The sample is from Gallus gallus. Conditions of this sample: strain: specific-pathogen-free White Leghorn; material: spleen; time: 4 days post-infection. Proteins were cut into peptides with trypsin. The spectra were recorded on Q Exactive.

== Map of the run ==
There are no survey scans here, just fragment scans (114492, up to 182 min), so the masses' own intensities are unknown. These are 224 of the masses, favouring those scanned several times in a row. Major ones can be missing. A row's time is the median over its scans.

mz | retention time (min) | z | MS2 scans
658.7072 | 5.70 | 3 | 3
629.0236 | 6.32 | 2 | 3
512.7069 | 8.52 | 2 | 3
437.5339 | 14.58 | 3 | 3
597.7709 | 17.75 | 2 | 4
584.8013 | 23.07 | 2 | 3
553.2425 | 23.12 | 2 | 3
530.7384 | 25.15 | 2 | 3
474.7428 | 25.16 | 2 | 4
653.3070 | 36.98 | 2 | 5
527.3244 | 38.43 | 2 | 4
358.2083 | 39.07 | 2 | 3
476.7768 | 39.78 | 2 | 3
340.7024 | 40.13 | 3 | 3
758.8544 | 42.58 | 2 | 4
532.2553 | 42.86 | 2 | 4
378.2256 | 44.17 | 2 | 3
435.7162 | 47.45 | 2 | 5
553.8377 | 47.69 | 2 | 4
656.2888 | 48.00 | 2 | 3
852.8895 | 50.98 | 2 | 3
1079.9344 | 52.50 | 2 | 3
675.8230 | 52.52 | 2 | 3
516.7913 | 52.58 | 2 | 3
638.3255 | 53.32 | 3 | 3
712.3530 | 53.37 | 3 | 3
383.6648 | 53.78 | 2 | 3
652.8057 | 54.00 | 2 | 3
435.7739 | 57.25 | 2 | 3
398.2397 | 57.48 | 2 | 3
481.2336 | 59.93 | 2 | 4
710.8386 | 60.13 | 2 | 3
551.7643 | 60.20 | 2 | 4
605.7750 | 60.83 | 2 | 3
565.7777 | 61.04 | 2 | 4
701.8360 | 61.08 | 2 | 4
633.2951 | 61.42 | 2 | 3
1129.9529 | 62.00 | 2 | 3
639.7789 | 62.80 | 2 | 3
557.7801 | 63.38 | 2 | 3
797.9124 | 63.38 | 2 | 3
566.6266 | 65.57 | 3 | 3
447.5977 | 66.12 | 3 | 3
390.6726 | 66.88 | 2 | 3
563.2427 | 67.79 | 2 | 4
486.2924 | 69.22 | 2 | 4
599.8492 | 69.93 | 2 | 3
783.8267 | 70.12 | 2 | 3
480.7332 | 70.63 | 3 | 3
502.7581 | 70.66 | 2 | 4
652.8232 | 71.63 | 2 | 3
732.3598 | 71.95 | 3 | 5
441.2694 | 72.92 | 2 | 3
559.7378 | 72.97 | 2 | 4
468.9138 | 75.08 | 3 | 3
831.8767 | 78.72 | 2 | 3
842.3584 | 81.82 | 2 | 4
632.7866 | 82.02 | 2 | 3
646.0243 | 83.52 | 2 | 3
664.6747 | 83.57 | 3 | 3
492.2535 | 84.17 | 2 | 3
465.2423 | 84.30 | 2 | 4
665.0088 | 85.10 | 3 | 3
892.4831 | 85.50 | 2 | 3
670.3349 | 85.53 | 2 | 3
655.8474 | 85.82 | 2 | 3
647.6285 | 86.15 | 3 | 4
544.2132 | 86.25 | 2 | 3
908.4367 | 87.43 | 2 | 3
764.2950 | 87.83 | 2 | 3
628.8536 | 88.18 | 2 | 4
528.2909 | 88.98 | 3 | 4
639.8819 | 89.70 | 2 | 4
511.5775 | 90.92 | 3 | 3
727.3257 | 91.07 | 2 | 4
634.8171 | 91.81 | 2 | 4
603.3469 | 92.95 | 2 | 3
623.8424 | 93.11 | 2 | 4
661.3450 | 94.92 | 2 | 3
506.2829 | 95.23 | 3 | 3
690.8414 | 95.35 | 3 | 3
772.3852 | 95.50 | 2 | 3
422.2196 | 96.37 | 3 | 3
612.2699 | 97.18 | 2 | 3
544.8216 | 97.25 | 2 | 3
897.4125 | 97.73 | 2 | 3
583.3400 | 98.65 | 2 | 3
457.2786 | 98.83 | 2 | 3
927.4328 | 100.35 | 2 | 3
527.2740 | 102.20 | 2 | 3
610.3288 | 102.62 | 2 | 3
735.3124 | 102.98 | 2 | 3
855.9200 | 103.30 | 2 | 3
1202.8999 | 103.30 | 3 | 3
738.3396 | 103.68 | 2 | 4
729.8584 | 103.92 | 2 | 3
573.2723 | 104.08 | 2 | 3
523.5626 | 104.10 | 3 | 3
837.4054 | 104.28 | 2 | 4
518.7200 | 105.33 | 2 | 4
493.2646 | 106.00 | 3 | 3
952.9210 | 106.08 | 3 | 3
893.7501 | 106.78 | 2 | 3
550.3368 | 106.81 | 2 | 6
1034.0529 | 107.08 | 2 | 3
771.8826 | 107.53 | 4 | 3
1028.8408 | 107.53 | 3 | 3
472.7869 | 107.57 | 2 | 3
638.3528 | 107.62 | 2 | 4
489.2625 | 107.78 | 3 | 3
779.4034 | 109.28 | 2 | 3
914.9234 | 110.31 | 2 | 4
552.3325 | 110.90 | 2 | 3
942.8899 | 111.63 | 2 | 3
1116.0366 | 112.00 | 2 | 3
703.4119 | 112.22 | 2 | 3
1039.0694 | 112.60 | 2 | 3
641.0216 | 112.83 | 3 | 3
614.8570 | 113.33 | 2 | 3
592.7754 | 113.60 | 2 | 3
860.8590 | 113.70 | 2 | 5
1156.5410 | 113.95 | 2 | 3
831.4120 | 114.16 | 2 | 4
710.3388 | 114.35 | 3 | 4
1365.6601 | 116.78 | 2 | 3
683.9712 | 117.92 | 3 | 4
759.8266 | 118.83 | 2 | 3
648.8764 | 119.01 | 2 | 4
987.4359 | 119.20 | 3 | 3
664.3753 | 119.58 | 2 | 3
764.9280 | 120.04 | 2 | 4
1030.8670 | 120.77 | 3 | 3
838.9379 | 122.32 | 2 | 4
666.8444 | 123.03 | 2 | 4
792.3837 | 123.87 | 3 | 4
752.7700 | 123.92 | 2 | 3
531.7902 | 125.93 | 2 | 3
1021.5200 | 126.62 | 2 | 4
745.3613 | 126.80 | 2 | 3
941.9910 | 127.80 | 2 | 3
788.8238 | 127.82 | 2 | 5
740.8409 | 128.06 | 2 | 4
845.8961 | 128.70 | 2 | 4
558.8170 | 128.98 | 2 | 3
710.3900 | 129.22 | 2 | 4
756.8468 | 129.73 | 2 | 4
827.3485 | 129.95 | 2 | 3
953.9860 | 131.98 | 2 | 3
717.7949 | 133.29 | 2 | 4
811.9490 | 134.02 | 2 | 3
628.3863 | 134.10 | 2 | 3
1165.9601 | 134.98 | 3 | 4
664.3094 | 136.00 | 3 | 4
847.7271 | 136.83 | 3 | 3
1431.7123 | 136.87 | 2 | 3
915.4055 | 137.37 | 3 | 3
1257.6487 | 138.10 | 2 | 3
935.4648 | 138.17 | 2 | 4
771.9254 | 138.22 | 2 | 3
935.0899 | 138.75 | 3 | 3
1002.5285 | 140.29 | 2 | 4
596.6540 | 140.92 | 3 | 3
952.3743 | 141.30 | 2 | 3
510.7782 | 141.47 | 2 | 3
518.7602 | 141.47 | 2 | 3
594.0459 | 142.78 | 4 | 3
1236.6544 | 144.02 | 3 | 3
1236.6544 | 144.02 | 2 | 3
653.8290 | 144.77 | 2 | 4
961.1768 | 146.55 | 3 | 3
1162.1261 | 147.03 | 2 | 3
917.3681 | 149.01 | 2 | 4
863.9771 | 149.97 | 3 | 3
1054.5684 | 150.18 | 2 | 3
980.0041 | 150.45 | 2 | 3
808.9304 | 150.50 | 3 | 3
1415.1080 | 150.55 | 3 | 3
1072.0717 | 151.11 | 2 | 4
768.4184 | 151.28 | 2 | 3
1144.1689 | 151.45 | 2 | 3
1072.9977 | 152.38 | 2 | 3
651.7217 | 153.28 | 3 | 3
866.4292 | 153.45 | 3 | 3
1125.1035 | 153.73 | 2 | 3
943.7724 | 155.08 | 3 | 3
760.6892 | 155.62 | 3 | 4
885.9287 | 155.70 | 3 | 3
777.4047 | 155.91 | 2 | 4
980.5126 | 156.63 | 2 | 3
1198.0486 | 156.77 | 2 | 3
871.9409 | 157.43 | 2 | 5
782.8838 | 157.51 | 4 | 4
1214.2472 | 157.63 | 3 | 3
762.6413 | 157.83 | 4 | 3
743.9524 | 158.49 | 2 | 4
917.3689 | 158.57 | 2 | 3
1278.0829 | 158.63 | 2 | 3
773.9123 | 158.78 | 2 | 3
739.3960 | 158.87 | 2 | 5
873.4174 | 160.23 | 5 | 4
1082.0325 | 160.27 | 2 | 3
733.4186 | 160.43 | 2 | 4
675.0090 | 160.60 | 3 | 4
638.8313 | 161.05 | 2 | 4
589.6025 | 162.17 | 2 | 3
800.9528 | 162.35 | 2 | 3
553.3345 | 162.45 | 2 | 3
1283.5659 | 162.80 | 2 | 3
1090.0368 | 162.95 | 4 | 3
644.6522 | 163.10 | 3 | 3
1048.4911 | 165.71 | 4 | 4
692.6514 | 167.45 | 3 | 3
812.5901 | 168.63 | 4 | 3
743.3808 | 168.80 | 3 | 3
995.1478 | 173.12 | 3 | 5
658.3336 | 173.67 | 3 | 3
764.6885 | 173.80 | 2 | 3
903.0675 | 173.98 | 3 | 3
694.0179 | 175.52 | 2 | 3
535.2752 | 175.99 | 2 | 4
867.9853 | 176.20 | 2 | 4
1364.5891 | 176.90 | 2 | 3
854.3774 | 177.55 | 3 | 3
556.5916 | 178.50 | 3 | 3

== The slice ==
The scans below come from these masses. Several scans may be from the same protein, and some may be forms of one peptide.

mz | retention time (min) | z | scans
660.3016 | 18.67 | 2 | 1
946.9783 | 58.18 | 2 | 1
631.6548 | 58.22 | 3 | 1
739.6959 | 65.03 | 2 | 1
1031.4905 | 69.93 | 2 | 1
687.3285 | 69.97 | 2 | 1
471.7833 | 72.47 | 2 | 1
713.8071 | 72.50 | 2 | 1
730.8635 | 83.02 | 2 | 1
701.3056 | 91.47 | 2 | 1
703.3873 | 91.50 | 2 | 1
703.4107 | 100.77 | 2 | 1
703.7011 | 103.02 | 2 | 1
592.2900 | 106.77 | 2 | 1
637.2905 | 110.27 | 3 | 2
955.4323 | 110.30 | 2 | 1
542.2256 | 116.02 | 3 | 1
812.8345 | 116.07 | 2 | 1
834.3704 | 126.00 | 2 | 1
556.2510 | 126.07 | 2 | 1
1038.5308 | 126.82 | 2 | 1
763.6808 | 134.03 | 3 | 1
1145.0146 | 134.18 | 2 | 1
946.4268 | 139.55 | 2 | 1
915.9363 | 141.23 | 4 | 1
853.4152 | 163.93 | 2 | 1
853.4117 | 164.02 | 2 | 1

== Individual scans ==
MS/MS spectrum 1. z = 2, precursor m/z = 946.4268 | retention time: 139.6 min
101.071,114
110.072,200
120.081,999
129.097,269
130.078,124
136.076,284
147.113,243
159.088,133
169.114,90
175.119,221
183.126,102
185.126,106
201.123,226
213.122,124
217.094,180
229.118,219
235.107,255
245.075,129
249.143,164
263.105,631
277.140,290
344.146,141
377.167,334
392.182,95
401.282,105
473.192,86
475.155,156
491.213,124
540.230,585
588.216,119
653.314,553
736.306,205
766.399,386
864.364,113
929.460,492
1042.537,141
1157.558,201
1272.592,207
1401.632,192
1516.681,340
Possible sequences:
  FDIDEDDIYLLYDDK [high, 99%]
Protein: RNA binding motif protein 12B (RBM12B, Q5ZHZ9)
Fragment assignments: 147.113 y1+ | 377.167 y3+ | 540.230 y4+ | 653.314 y5+ | 766.399 y6+ | 929.460 y7+ | 1042.537 y8+ | 1272.592 y10+ | 1401.632 y11+ | 1516.681 y12+ | 263.105 b2+ | 491.213 b4+ | 235.107 a2+ | 201.123 internal DI-CO | 229.118 internal DI | 245.075 internal DE | 344.146 internal DID | 392.182 internal DIY | 473.192 internal DIDE | 120.081 immonium F | 136.076 immonium Y

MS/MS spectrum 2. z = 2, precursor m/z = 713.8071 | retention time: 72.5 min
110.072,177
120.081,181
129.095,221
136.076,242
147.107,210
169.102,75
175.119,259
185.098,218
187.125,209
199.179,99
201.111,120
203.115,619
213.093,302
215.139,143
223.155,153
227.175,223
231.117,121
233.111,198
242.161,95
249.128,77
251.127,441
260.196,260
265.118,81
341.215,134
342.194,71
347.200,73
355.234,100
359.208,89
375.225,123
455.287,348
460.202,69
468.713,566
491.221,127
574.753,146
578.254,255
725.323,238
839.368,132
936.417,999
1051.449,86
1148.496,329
Possible sequences:
  FMPDPNFSGGSDR [high, 99%]
Protein: RNA binding motif protein 12B (RBM12B, Q5ZHZ9)
Fragment assignments: 175.119 y1+ | 491.221 y5+ | 578.254 y6+ | 725.323 y7+ | 839.368 y8+ | 936.417 y9+ | 468.713 y9++ | 1051.449 y10+ | 1148.496 y11+ | 574.753 y11++ | 460.202 y9-NH3++ | 120.081 immonium F

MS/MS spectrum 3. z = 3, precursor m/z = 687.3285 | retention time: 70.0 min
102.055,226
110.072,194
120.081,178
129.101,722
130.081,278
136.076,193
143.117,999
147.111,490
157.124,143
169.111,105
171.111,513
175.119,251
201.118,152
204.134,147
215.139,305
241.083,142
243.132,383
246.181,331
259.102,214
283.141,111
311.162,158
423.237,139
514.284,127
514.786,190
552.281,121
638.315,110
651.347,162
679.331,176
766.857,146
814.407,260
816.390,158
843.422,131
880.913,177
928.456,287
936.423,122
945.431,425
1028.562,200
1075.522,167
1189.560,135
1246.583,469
Possible sequences:
  AVEEVIREEQEEEEDVK [fairly high, 90%]
Protein: Erythrocyte membrane protein band 4.1 like 2 (EPB41L2, A0A8V0XJI5)
Fragment assignments: 147.111 y1+ | 246.181 y2+ | 766.857 y12++ | 816.390 y13++ | 880.913 y14++ | 945.431 y15++ | 171.111 b2+ | 129.101 y1-H2O+ | 936.423 y15-H2O++ | 143.117 a2+ | 102.055 immonium E
Another precursor seems to contribute: KGNFNYVEFTR (2+), giving 175.119 y1+ | 423.237 y3+ | 552.281 y4+ | 651.347 y5+ | 814.407 y6+ | 928.456 y7+ | 1075.522 y8+ | 1189.560 y9+ | 1246.583 y10+

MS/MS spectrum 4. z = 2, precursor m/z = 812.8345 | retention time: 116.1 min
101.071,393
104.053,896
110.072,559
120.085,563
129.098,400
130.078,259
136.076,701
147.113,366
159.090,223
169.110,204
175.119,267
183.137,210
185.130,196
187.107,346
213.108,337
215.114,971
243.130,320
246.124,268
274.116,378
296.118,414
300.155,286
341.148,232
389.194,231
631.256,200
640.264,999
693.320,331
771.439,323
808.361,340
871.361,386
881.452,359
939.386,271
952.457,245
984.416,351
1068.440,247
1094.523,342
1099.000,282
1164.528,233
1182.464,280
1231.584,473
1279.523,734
Possible sequences:
  VDMPNEMDHFLC[+45.9877]K [high, 99%]
Protein: RNA binding motif protein 12B (RBM12B, Q5ZHZ9)
Fragment assignments: 147.113 y1+ | 693.320 y5+ | 939.386 y7+ | 1068.440 y8+ | 1182.464 y9+ | 1279.523 y10+ | 640.264 y10++ | 631.256 y10-H2O++ | 187.107 a2+ | 104.053 immonium M | 110.072 immonium H

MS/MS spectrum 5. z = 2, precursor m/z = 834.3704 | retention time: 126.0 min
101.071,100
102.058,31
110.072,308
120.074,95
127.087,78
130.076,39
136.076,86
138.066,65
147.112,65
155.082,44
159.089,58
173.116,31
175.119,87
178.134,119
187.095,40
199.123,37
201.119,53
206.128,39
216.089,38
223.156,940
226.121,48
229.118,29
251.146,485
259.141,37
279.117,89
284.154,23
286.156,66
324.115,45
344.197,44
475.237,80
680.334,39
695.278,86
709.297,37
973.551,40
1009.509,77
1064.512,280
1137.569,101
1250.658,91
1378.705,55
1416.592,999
Possible sequences:
  HIPGASFFDIEEC[+45.9877]R picked at isotope +1 [low, 40%]
Protein: Thiosulfate sulfurtransferase (TST, F1NDP5), if the peptide is right
Fragment assignments: 175.119 y1+ | 324.115 y2+ | 695.278 y5+ | 1416.592 y12+ | 251.146 b2+ | 223.156 a2+ | 127.087 internal PG-CO | 155.082 internal PG | 229.118 internal DI | 110.072 immonium H

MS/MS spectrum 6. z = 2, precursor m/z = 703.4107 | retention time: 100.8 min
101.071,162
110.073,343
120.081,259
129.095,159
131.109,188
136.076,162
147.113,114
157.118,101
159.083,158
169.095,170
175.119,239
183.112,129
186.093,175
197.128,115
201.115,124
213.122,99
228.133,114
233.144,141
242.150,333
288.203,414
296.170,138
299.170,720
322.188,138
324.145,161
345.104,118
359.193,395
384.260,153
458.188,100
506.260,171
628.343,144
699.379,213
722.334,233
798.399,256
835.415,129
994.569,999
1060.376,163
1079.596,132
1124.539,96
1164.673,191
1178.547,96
Possible sequences:
  LQGLPVVAGPADIR [high, 99%]
Protein: RNA binding motif protein 12B (RBM12B, Q5ZHZ9)
Fragment assignments: 175.119 y1+ | 288.203 y2+ | 628.343 y6+ | 699.379 y7+ | 994.569 y10+ | 1164.673 y12+ | 242.150 b2+ | 299.170 b3+ | 228.133 internal VAG | 101.071 immonium Q

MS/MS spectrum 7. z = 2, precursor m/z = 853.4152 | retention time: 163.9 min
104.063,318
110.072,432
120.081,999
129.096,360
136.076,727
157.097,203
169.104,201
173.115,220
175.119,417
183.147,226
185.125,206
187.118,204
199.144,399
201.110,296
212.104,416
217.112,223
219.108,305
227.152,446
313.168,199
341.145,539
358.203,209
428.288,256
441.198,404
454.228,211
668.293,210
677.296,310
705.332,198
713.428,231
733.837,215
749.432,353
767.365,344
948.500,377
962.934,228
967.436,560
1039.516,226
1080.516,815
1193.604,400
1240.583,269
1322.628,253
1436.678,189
Possible sequences:
  ATPNEILDFFYGYR [high, 99%]
Protein: RNA binding motif protein 12B (RBM12B, Q5ZHZ9)
Fragment assignments: 175.119 y1+ | 705.332 y5+ | 967.436 y7+ | 1080.516 y8+ | 1193.604 y9+ | 1322.628 y10+ | 1436.678 y11+ | 767.365 y12++ | 341.145 internal PNE | 454.228 internal PNEI | 120.081 immonium F | 136.076 immonium Y

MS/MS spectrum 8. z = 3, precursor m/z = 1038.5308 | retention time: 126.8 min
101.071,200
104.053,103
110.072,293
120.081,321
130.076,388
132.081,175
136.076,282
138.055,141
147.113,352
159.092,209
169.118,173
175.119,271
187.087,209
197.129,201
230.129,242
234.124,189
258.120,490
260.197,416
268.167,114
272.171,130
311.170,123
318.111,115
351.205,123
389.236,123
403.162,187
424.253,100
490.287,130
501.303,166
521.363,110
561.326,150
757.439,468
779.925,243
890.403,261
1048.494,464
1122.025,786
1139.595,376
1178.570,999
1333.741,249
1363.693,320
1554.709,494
Possible sequences:
  AWEGDYITLRPDHPQSTGAFLPVATELK picked at isotope +1 [fairly high, 90%]
Protein: Unconventional myosin-Id (MYO1D, A0A8V0ZQP1)
Fragment assignments: 147.113 y1+ | 260.197 y2+ | 389.236 y3+ | 490.287 y4+ | 561.326 y5+ | 757.439 y7+ | 1333.741 y13+ | 779.925 y15++ | 1139.595 y21++ | 1363.693 y25++ | 258.120 b2+ | 1554.709 b13+ | 1048.494 b19++ | 1122.025 b20++ | 1178.570 b21++ | 230.129 a2+ | 197.129 internal PV | 268.167 internal PVA | 101.071 immonium Q | 110.072 immonium H | 120.081 immonium F | 136.076 immonium Y | 159.092 immonium W

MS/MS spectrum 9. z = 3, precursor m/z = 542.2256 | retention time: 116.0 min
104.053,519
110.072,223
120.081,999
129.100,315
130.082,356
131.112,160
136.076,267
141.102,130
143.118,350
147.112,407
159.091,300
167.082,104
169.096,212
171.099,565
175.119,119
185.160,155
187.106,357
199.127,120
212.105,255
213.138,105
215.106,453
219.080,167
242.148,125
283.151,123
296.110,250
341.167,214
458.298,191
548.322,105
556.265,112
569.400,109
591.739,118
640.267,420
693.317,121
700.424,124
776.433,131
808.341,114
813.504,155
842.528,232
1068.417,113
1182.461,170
Same neutral mass as scan 4, at another charge and at about the same time. Recurring here: that scan's y1+, y5+, y8+, y9+ and y10++.
Possible sequences:
  VDMPNEMDHFLC[+45.9877]K [high, 99%]
Protein: RNA binding motif protein 12B (RBM12B, Q5ZHZ9)
Fragment assignments: 147.112 y1+ | 296.110 y2+ | 556.265 y4+ | 693.317 y5+ | 808.341 y6+ | 1068.417 y8+ | 1182.461 y9+ | 591.739 y9++ | 640.267 y10++ | 215.106 b2+ | 187.106 a2+ | 104.053 immonium M | 110.072 immonium H | 120.081 immonium F

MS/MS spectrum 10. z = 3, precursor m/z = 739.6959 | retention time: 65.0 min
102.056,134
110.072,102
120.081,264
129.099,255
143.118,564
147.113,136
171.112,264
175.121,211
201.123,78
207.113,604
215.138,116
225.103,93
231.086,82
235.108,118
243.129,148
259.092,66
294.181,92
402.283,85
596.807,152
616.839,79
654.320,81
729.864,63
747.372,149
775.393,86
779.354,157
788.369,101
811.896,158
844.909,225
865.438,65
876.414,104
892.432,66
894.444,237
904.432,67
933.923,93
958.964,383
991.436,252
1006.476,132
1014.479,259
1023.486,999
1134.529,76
Possible sequences:
  AVEEVIREEQEEEEDVKR picked at isotope +1 [high, 99%]
Protein: Erythrocyte membrane protein band 4.1 like 2 (EPB41L2, A0A8V0XJI5)
Fragment assignments: 175.121 y1+ | 402.283 y3+ | 775.393 y6+ | 904.432 y7+ | 788.369 y12++ | 844.909 y13++ | 894.444 y14++ | 958.964 y15++ | 1023.486 y16++ | 171.112 b2+ | 779.354 y12-H2O++ | 1014.479 y16-H2O++ | 143.118 a2+ | 259.092 internal EE | 102.056 immonium E

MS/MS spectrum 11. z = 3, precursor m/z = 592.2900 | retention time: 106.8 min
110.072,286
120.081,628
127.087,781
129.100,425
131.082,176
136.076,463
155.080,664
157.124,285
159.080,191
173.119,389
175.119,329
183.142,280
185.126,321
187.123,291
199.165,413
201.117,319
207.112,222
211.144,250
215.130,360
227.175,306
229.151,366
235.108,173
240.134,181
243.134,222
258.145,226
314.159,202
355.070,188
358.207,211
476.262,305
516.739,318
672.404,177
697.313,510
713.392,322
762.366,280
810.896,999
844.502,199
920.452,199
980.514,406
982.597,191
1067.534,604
Possible sequences:
  GPPPLMDFGGDSKPFGR [fairly high, 90%]
Protein: RNA binding motif protein 12B (RBM12B, Q5ZHZ9)
Fragment assignments: 175.119 y1+ | 476.262 y4+ | 920.452 y9+ | 1067.534 y10+ | 762.366 y14++ | 810.896 y15++ | 155.080 b2+ | 127.087 a2+ | 120.081 immonium F

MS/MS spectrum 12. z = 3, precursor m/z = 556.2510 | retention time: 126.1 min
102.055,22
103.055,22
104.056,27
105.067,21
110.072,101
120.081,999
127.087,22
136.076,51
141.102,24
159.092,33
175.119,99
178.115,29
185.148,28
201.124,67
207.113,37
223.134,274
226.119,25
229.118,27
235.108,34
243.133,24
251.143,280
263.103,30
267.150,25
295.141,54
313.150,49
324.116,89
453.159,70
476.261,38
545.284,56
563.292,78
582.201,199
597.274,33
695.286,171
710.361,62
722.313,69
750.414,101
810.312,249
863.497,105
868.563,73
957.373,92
Possible sequences:
  HIPGASFFDIEEC[+45.9877]R [high, 99%]
Protein: Thiosulfate sulfurtransferase (TST, F1NDP5)
Fragment assignments: 175.119 y1+ | 324.116 y2+ | 453.159 y3+ | 582.201 y4+ | 695.286 y5+ | 810.312 y6+ | 957.373 y7+ | 476.261 b5+ | 563.292 b6+ | 710.361 b7+ | 545.284 b6-H2O+ | 201.124 internal DI-CO | 207.113 internal SF-CO | 226.119 internal PGA | 229.118 internal DI | 235.108 internal SF | 243.133 internal IE | 263.103 internal FD | 313.150 internal PGAS | 102.055 immonium E | 110.072 immonium H | 120.081 immonium F

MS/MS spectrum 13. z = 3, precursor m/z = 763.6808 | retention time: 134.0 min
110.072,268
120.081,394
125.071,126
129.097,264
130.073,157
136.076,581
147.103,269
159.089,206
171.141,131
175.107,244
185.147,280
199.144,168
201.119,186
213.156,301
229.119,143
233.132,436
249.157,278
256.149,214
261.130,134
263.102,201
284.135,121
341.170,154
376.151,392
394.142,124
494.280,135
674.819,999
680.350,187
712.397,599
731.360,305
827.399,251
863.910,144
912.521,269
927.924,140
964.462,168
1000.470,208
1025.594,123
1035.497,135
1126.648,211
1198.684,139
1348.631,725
Possible sequences:
  SSPYDFMLPSEAHFADYVGR [fairly high, 90%]
Protein: Thiosulfate sulfurtransferase (TST, F1NDP5)
Fragment assignments: 494.280 y4+ | 827.399 y7+ | 964.462 y8+ | 1035.497 y9+ | 1348.631 y12+ | 674.819 y12++ | 731.360 y13++ | 927.924 y16++ | 1000.470 y17-H2O++ | 263.102 internal DF | 376.151 internal PYD | 394.142 internal DFM | 110.072 immonium H | 120.081 immonium F | 136.076 immonium Y

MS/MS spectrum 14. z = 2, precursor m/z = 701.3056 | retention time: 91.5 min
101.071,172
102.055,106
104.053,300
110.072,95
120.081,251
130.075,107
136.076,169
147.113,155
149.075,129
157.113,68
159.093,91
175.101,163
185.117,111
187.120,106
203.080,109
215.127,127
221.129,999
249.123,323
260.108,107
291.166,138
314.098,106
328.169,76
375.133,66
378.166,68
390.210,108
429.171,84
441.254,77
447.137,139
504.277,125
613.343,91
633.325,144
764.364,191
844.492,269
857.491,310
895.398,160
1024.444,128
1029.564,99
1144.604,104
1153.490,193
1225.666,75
Possible sequences:
  TFEEMMENVGSK [high, 99%]
Protein: Thiosulfate sulfurtransferase (TST, F1NDP5)
Fragment assignments: 147.113 y1+ | 291.166 y3+ | 504.277 y5+ | 633.325 y6+ | 764.364 y7+ | 895.398 y8+ | 1024.444 y9+ | 1153.490 y10+ | 249.123 b2+ | 378.166 b3+ | 221.129 a2+ | 375.133 internal MEN | 102.055 immonium E | 104.053 immonium M | 120.081 immonium F

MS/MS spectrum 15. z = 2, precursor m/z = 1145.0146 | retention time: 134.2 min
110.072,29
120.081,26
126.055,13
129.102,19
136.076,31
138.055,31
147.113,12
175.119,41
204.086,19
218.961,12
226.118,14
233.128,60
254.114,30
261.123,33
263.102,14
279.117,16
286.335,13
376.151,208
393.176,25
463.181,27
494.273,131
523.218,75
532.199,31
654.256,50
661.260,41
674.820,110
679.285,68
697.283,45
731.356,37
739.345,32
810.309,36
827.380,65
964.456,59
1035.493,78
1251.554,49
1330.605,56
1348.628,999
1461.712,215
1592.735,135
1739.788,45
The same neutral mass as scan 13, in a different charge state and at about the same time. Recurring here: that scan's y4+, y8+, y9+, y12+, y12++ and y13++.
Possible sequences:
  SSPYDFMLPSEAHFADYVGR [fairly high, 90%]
Protein: Thiosulfate sulfurtransferase (TST, F1NDP5)
Fragment assignments: 175.119 y1+ | 494.273 y4+ | 964.456 y8+ | 1035.493 y9+ | 1251.554 y11+ | 1348.628 y12+ | 674.820 y12++ | 1461.712 y13+ | 731.356 y13++ | 1592.735 y14+ | 1739.788 y15+ | 697.283 b6+ | 1330.605 y12-H2O+ | 254.114 b3-H2O+ | 532.199 b5-H2O+ | 679.285 b6-H2O+ | 810.309 b7-H2O+ | 233.128 internal PY-CO | 261.123 internal PY | 263.102 internal DF | 279.117 internal FM | 376.151 internal PYD | 463.181 internal SPYD | 523.218 internal PYDF | 654.256 internal PYDFM | 110.072 immonium H | 120.081 immonium F | 136.076 immonium Y

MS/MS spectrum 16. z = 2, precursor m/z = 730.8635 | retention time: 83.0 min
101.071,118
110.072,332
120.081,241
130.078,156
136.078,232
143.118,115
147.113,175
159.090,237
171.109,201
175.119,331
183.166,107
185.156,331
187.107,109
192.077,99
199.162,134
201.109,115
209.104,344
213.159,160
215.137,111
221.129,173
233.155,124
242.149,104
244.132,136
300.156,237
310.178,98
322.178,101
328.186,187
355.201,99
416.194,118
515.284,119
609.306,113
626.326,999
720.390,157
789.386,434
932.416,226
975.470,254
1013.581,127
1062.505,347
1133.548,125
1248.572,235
Possible sequences:
  VLDASWYPPQER [high, 99%]
Protein: Thiosulfate sulfurtransferase (TST, F1NDP5)
Fragment assignments: 175.119 y1+ | 626.326 y5+ | 789.386 y6+ | 975.470 y7+ | 1062.505 y8+ | 1133.548 y9+ | 1248.572 y10+ | 213.159 b2+ | 328.186 b3+ | 609.306 y5-NH3+ | 310.178 b3-H2O+ | 300.156 internal LDA | 101.071 immonium Q | 136.078 immonium Y | 159.090 immonium W

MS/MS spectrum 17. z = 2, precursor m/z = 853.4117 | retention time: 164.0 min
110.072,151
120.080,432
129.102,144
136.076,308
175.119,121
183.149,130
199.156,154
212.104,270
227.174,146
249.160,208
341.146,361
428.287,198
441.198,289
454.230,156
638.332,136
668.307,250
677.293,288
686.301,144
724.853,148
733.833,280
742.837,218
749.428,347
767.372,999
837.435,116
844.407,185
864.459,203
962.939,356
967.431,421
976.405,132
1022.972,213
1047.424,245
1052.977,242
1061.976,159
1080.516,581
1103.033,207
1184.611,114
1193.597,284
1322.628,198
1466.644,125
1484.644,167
The same precursor as scan 7 and at about the same time. Shared peaks include scan 7's y1+, y7+, y8+, y9+ and y12++.
Possible sequences:
  ATPNEILDFFYGYR [fairly high, 90%]
Protein: RNA binding motif protein 12B (RBM12B, Q5ZHZ9)
Fragment assignments: 175.119 y1+ | 967.431 y7+ | 1080.516 y8+ | 1193.597 y9+ | 767.372 y12++ | 844.407 parent-H2O++ | 341.146 internal PNE | 454.230 internal PNEI | 120.080 immonium F | 136.076 immonium Y

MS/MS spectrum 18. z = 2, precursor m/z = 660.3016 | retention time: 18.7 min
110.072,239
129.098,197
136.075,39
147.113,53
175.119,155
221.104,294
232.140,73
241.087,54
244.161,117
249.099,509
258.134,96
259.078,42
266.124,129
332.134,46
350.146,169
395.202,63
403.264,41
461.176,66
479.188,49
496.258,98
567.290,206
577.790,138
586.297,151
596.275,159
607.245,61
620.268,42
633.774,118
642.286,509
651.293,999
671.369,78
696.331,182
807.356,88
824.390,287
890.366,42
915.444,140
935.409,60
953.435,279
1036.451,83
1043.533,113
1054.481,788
Possible sequences:
  QHTEQEATYGR [high, 99%]
Protein: Unconventional myosin-Id (MYO1D, A0A8V0ZQP1)
Fragment assignments: 175.119 y1+ | 232.140 y2+ | 395.202 y3+ | 496.258 y4+ | 567.290 y5+ | 696.331 y6+ | 824.390 y7+ | 953.435 y8+ | 1054.481 y9+ | 596.275 y10++ | 266.124 b2+ | 807.356 y7-NH3+ | 935.409 y8-H2O+ | 249.099 b2-NH3+ | 350.146 b3-NH3+ | 479.188 b4-NH3+ | 607.245 b5-NH3+ | 651.293 parent-H2O++ | 110.072 immonium H | 136.075 immonium Y

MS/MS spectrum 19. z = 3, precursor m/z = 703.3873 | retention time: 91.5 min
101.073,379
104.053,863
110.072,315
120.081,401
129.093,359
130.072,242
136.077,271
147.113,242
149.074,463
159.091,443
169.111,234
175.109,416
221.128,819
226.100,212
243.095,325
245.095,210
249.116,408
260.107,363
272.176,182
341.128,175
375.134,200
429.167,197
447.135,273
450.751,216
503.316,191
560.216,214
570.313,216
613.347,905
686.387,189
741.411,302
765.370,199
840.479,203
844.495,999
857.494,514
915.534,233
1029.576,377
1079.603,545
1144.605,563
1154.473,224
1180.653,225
Possible sequences:
  AGPPVPASHITPAAVQPPMIR picked at isotope +1 [fairly high, 90%]
Protein: AT-rich interaction domain 1A (ARID1A, A0A8V0YQD7)
Fragment assignments: 613.347 y5+ | 741.411 y6+ | 840.479 y7+ | 1079.603 y10+ | 1180.653 y11+ | 101.073 a2+ | 104.053 immonium M | 110.072 immonium H

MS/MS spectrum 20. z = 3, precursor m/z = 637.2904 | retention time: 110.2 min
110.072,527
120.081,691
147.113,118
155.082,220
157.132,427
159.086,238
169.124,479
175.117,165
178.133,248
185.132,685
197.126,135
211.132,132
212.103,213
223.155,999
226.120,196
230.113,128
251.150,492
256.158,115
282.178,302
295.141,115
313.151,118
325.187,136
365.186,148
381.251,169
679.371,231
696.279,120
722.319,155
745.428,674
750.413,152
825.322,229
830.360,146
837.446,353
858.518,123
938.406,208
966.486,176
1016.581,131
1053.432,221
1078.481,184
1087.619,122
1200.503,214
Relative to scan 12, the neutral mass is about 243.12 Da heavier. Moved by the same mass: scan 12's y3+ to 696.279 (y5+ here), y4+ to 825.322 (y6+ here), y5+ to 938.406 (y7+ here), y6+ to 1053.432 (y8+ here), y7+ to 1200.503 (y9+ here).
Possible sequences:
  HIPGASFFDIEEC[+45.9877]RDK [fairly high, 90%]
Protein: Thiosulfate sulfurtransferase (TST, F1NDP5)
Fragment assignments: 147.113 y1+ | 696.279 y5+ | 825.322 y6+ | 938.406 y7+ | 1053.432 y8+ | 1200.503 y9+ | 830.360 y14++ | 251.150 b2+ | 223.155 a2+ | 226.120 internal PGA | 313.151 internal PGAS | 110.072 immonium H | 120.081 immonium F

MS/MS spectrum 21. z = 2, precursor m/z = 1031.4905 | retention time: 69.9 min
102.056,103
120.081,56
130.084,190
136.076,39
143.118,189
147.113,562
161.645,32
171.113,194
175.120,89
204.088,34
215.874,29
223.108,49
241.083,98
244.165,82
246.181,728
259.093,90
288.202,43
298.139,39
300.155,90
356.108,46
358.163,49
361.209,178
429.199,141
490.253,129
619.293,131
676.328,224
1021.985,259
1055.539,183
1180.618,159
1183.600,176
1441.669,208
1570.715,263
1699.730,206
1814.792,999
Possible sequences:
  AVEEVIREEQEEEEDVK picked at isotope +2 [high, 99%]
Protein: Erythrocyte membrane protein band 4.1 like 2 (EPB41L2, A0A8V0XJI5)
Fragment assignments: 147.113 y1+ | 246.181 y2+ | 361.209 y3+ | 490.253 y4+ | 619.293 y5+ | 171.113 b2+ | 300.155 b3+ | 429.199 b4+ | 1055.539 b9+ | 1183.600 b10+ | 1441.669 b12+ | 1570.715 b13+ | 1814.792 b15+ | 130.084 y1-NH3+ | 143.118 a2+ | 1021.985 parent-NH3++ | 241.083 internal EE-H2O | 259.093 internal EE | 358.163 internal VEE | 102.056 immonium E

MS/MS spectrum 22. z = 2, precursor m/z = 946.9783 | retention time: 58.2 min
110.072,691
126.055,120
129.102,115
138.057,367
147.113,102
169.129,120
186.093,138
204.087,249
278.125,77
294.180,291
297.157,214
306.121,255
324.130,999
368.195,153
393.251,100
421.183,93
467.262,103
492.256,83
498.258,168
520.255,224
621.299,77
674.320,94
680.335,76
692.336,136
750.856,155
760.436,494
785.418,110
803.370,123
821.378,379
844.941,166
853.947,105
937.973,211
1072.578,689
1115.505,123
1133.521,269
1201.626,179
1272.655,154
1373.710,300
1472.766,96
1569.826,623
Possible sequences:
  EGHPVTAEPSQPAQAVFK [high, 99%]
Protein: Thiosulfate sulfurtransferase (TST, F1NDP5)
Fragment assignments: 147.113 y1+ | 294.180 y2+ | 393.251 y3+ | 760.436 y7+ | 1072.578 y10+ | 1201.626 y11+ | 1272.655 y12+ | 1373.710 y13+ | 1472.766 y14+ | 1569.826 y15+ | 785.418 y15++ | 853.947 y16++ | 324.130 b3+ | 421.183 b4+ | 520.255 b5+ | 621.299 b6+ | 692.336 b7+ | 821.378 b8+ | 1133.521 b11+ | 750.856 b15++ | 129.102 y1-H2O+ | 844.941 y16-H2O++ | 306.121 b3-H2O+ | 674.320 b7-H2O+ | 803.370 b8-H2O+ | 1115.505 b11-H2O+ | 492.256 a5+ | 937.973 parent-H2O++ | 297.157 internal QPA | 368.195 internal PAQA | 467.262 internal PAQAV | 498.258 internal PVTAE | 110.072 immonium H

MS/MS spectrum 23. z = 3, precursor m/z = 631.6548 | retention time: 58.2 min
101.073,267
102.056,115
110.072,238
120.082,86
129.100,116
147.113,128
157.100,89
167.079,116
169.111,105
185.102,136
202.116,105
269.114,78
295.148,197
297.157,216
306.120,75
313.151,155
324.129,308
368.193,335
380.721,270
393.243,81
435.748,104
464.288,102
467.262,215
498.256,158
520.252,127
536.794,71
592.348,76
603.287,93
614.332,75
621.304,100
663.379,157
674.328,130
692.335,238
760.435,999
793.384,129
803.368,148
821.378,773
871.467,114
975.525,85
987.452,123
Same neutral mass as scan 22, at another charge and at about the same time. The peaks in common include scan 22's b3+, b5+, b6+, b7+, b8+, y1+ and y7+.
Possible sequences:
  EGHPVTAEPSQPAQAVFK [high, 99%]
Protein: Thiosulfate sulfurtransferase (TST, F1NDP5)
Fragment assignments: 147.113 y1+ | 464.288 y4+ | 592.348 y5+ | 663.379 y6+ | 760.435 y7+ | 380.721 y7++ | 975.525 y9+ | 536.794 y10++ | 324.129 b3+ | 520.252 b5+ | 621.304 b6+ | 692.335 b7+ | 821.378 b8+ | 871.467 y8-NH3+ | 306.120 b3-H2O+ | 603.287 b6-H2O+ | 674.328 b7-H2O+ | 803.368 b8-H2O+ | 987.452 b10-H2O+ | 102.056 a1+ | 793.384 a8+ | 297.157 internal QPA | 313.151 internal PSQ | 368.193 internal PAQA | 467.262 internal PAQAV | 498.256 internal PVTAE | 614.332 internal PAQAVF | 110.072 immonium H | 120.082 immonium F

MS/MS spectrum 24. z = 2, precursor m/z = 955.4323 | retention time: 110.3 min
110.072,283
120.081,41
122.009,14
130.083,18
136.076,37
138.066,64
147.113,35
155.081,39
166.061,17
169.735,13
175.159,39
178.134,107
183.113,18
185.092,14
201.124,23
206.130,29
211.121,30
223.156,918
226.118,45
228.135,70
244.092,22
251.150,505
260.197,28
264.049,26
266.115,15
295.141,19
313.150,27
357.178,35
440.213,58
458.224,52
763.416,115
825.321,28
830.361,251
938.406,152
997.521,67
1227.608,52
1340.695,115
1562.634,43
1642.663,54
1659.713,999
Same neutral mass as scan 20, in a different charge state and at about the same time. Recurring here: that scan's b2+, y1+, y6+, y7+ and y14++.
Possible sequences:
  HIPGASFFDIEEC[+45.9877]RDK [fairly high, 90%]
Protein: Thiosulfate sulfurtransferase (TST, F1NDP5)
Fragment assignments: 147.113 y1+ | 825.321 y6+ | 938.406 y7+ | 1659.713 y14+ | 830.361 y14++ | 251.150 b2+ | 223.156 a2+ | 155.081 internal PG | 226.118 internal PGA | 295.141 internal FF | 313.150 internal PGAS | 110.072 immonium H | 120.081 immonium F

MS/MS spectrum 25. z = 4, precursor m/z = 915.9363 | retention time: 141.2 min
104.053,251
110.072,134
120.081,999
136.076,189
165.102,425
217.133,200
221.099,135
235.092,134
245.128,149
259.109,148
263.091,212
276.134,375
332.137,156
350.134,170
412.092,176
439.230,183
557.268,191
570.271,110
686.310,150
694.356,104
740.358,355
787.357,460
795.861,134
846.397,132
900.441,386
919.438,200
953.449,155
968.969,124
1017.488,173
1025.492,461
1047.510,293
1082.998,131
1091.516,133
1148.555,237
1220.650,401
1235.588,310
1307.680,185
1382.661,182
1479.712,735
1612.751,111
Possible sequences:
  FQGTELDQGLESGHIPGAVNMPFSTFLTESGHEK [fairly high, 90%]
Protein: Thiosulfate sulfurtransferase (TST, F1NDP5)
Fragment assignments: 557.268 y5+ | 686.310 y6+ | 787.357 y7+ | 900.441 y8+ | 1047.510 y9+ | 1148.555 y10+ | 1235.588 y11+ | 1382.661 y12+ | 1479.712 y13+ | 740.358 y13++ | 276.134 b2+ | 1612.751 b15+ | 919.438 b18++ | 968.969 b19++ | 1091.516 b21++ | 259.109 b2-NH3+ | 846.397 b16-H2O++ | 1017.488 b20-NH3++ | 1082.998 b21-NH3++ | 217.133 internal PF-CO | 245.128 internal PF | 439.230 internal PGAVN | 570.271 internal PGAVNM | 104.053 immonium M | 110.072 immonium H | 120.081 immonium F

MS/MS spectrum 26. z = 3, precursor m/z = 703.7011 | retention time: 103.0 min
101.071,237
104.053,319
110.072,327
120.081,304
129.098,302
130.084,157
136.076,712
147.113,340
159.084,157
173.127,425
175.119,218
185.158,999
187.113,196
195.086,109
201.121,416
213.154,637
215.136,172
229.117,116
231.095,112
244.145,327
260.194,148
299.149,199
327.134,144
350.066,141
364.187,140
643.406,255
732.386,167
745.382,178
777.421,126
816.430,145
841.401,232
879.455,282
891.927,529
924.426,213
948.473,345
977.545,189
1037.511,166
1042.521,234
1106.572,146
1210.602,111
Possible sequences:
  IVITGDADIDHDEALAQAIK picked at isotope +1 [fairly high, 90%]
Protein: Erythrocyte membrane protein band 4.1 like 2 (EPB41L2, A0A8V0XJI5)
Fragment assignments: 147.113 y1+ | 260.194 y2+ | 643.406 y6+ | 1210.602 y11+ | 841.401 y16++ | 891.927 y17++ | 948.473 y18++ | 130.084 y1-NH3+ | 101.071 immonium Q | 110.072 immonium H

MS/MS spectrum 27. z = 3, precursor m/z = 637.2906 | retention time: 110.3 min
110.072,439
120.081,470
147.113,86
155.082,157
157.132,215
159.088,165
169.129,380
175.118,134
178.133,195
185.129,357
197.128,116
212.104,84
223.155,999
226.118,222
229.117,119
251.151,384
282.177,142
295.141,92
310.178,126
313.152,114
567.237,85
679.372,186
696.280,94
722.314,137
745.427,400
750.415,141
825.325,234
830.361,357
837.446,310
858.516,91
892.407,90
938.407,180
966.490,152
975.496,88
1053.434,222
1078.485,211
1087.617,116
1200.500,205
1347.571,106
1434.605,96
Same neutral mass as scan 24, at another charge and at about the same time. Recurring here: that scan's b2+, y1+, y6+, y7+ and y14++.
Possible sequences:
  HIPGASFFDIEEC[+45.9877]RDK [high, 99%]
Protein: Thiosulfate sulfurtransferase (TST, F1NDP5)
Fragment assignments: 147.113 y1+ | 567.237 y4+ | 696.280 y5+ | 825.325 y6+ | 938.407 y7+ | 1053.434 y8+ | 1200.500 y9+ | 1347.571 y10+ | 1434.605 y11+ | 830.361 y14++ | 251.151 b2+ | 223.155 a2+ | 155.082 internal PG | 226.118 internal PGA | 229.117 internal DI | 313.152 internal PGAS | 110.072 immonium H | 120.081 immonium F

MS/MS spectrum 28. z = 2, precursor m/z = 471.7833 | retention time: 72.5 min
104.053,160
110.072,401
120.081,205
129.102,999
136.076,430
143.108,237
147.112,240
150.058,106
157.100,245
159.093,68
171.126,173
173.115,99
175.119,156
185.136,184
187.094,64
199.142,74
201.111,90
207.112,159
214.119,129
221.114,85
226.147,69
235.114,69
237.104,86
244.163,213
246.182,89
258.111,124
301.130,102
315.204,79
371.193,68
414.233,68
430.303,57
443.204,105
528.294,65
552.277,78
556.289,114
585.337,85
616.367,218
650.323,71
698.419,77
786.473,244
Possible sequences:
  GVGLGEALVK [high, 99%]
Protein: RNA binding motif protein 12B (RBM12B, Q5ZHZ9)
Fragment assignments: 147.112 y1+ | 246.182 y2+ | 430.303 y4+ | 616.367 y6+ | 786.473 y8+ | 157.100 b2+ | 214.119 b3+ | 129.102 a2+ | 258.111 internal GEA | 371.193 internal LGEA

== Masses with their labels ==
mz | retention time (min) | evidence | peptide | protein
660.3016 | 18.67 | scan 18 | QHTEQEATYGR | MYO1D
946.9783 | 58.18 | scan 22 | EGHPVTAEPSQPAQAVFK | TST
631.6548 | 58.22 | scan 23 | EGHPVTAEPSQPAQAVFK | TST
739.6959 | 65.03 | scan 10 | AVEEVIREEQEEEEDVKR picked at isotope +1 | EPB41L2
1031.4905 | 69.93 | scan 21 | AVEEVIREEQEEEEDVK picked at isotope +2 | EPB41L2
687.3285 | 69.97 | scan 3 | AVEEVIREEQEEEEDVK | EPB41L2
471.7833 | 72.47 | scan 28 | GVGLGEALVK | RBM12B
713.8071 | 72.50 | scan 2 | FMPDPNFSGGSDR | RBM12B
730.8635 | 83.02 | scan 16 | VLDASWYPPQER | TST
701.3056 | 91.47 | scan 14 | TFEEMMENVGSK | TST
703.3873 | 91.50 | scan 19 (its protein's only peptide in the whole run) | AGPPVPASHITPAAVQPPMIR picked at isotope +1 | ARID1A (rests on one peptide)
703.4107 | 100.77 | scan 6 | LQGLPVVAGPADIR | RBM12B
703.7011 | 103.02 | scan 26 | IVITGDADIDHDEALAQAIK picked at isotope +1 | EPB41L2
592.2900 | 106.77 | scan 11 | GPPPLMDFGGDSKPFGR | RBM12B
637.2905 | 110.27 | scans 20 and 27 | HIPGASFFDIEEC[+45.9877]RDK | TST
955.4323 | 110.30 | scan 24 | HIPGASFFDIEEC[+45.9877]RDK | TST
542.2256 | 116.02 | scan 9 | VDMPNEMDHFLC[+45.9877]K | RBM12B
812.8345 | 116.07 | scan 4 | VDMPNEMDHFLC[+45.9877]K | RBM12B
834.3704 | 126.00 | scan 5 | HIPGASFFDIEEC[+45.9877]R picked at isotope +1 (only a guess) | TST, if the peptide is right
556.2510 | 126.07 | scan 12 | HIPGASFFDIEEC[+45.9877]R | TST
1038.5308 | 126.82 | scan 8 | AWEGDYITLRPDHPQSTGAFLPVATELK picked at isotope +1 | MYO1D
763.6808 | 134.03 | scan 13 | SSPYDFMLPSEAHFADYVGR | TST
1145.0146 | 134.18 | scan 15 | SSPYDFMLPSEAHFADYVGR | TST
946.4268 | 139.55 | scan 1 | FDIDEDDIYLLYDDK | RBM12B
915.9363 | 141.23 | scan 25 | FQGTELDQGLESGHIPGAVNMPFSTFLTESGHEK | TST
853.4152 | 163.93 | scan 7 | ATPNEILDFFYGYR | RBM12B
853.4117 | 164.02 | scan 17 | ATPNEILDFFYGYR | RBM12B

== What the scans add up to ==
- Scans 1, 2, 4, 6, 7, 9, 11, 17 and 28: 7 peptides of RNA binding motif protein 12B (RBM12B, Q5ZHZ9). These scans cover residues 7-20, 259-271, 446-470, 576-592, 608-620 and 633-646 of its 698 residues.
- Scans 3, 10, 21 and 26: 3 peptides of Erythrocyte membrane protein band 4.1 like 2 (EPB41L2, A0A8V0XJI5). These scans cover residues 799-816 and 992-1011 of its 1039 residues.
- Scans 8 and 18: 2 peptides of Unconventional myosin-Id (MYO1D, A0A8V0ZQP1). These scans cover residues 344-354 and 836-863 of its 1020 residues.
- Scans 12, 13, 14, 15, 16, 20, 22, 23, 24, 25 and 27: 7 peptides of Thiosulfate sulfurtransferase (TST, F1NDP5). These scans cover residues 31-42, 52-87, 137-154, 164-175 and 188-221 of its 294 residues. Scan 5 may belong here too.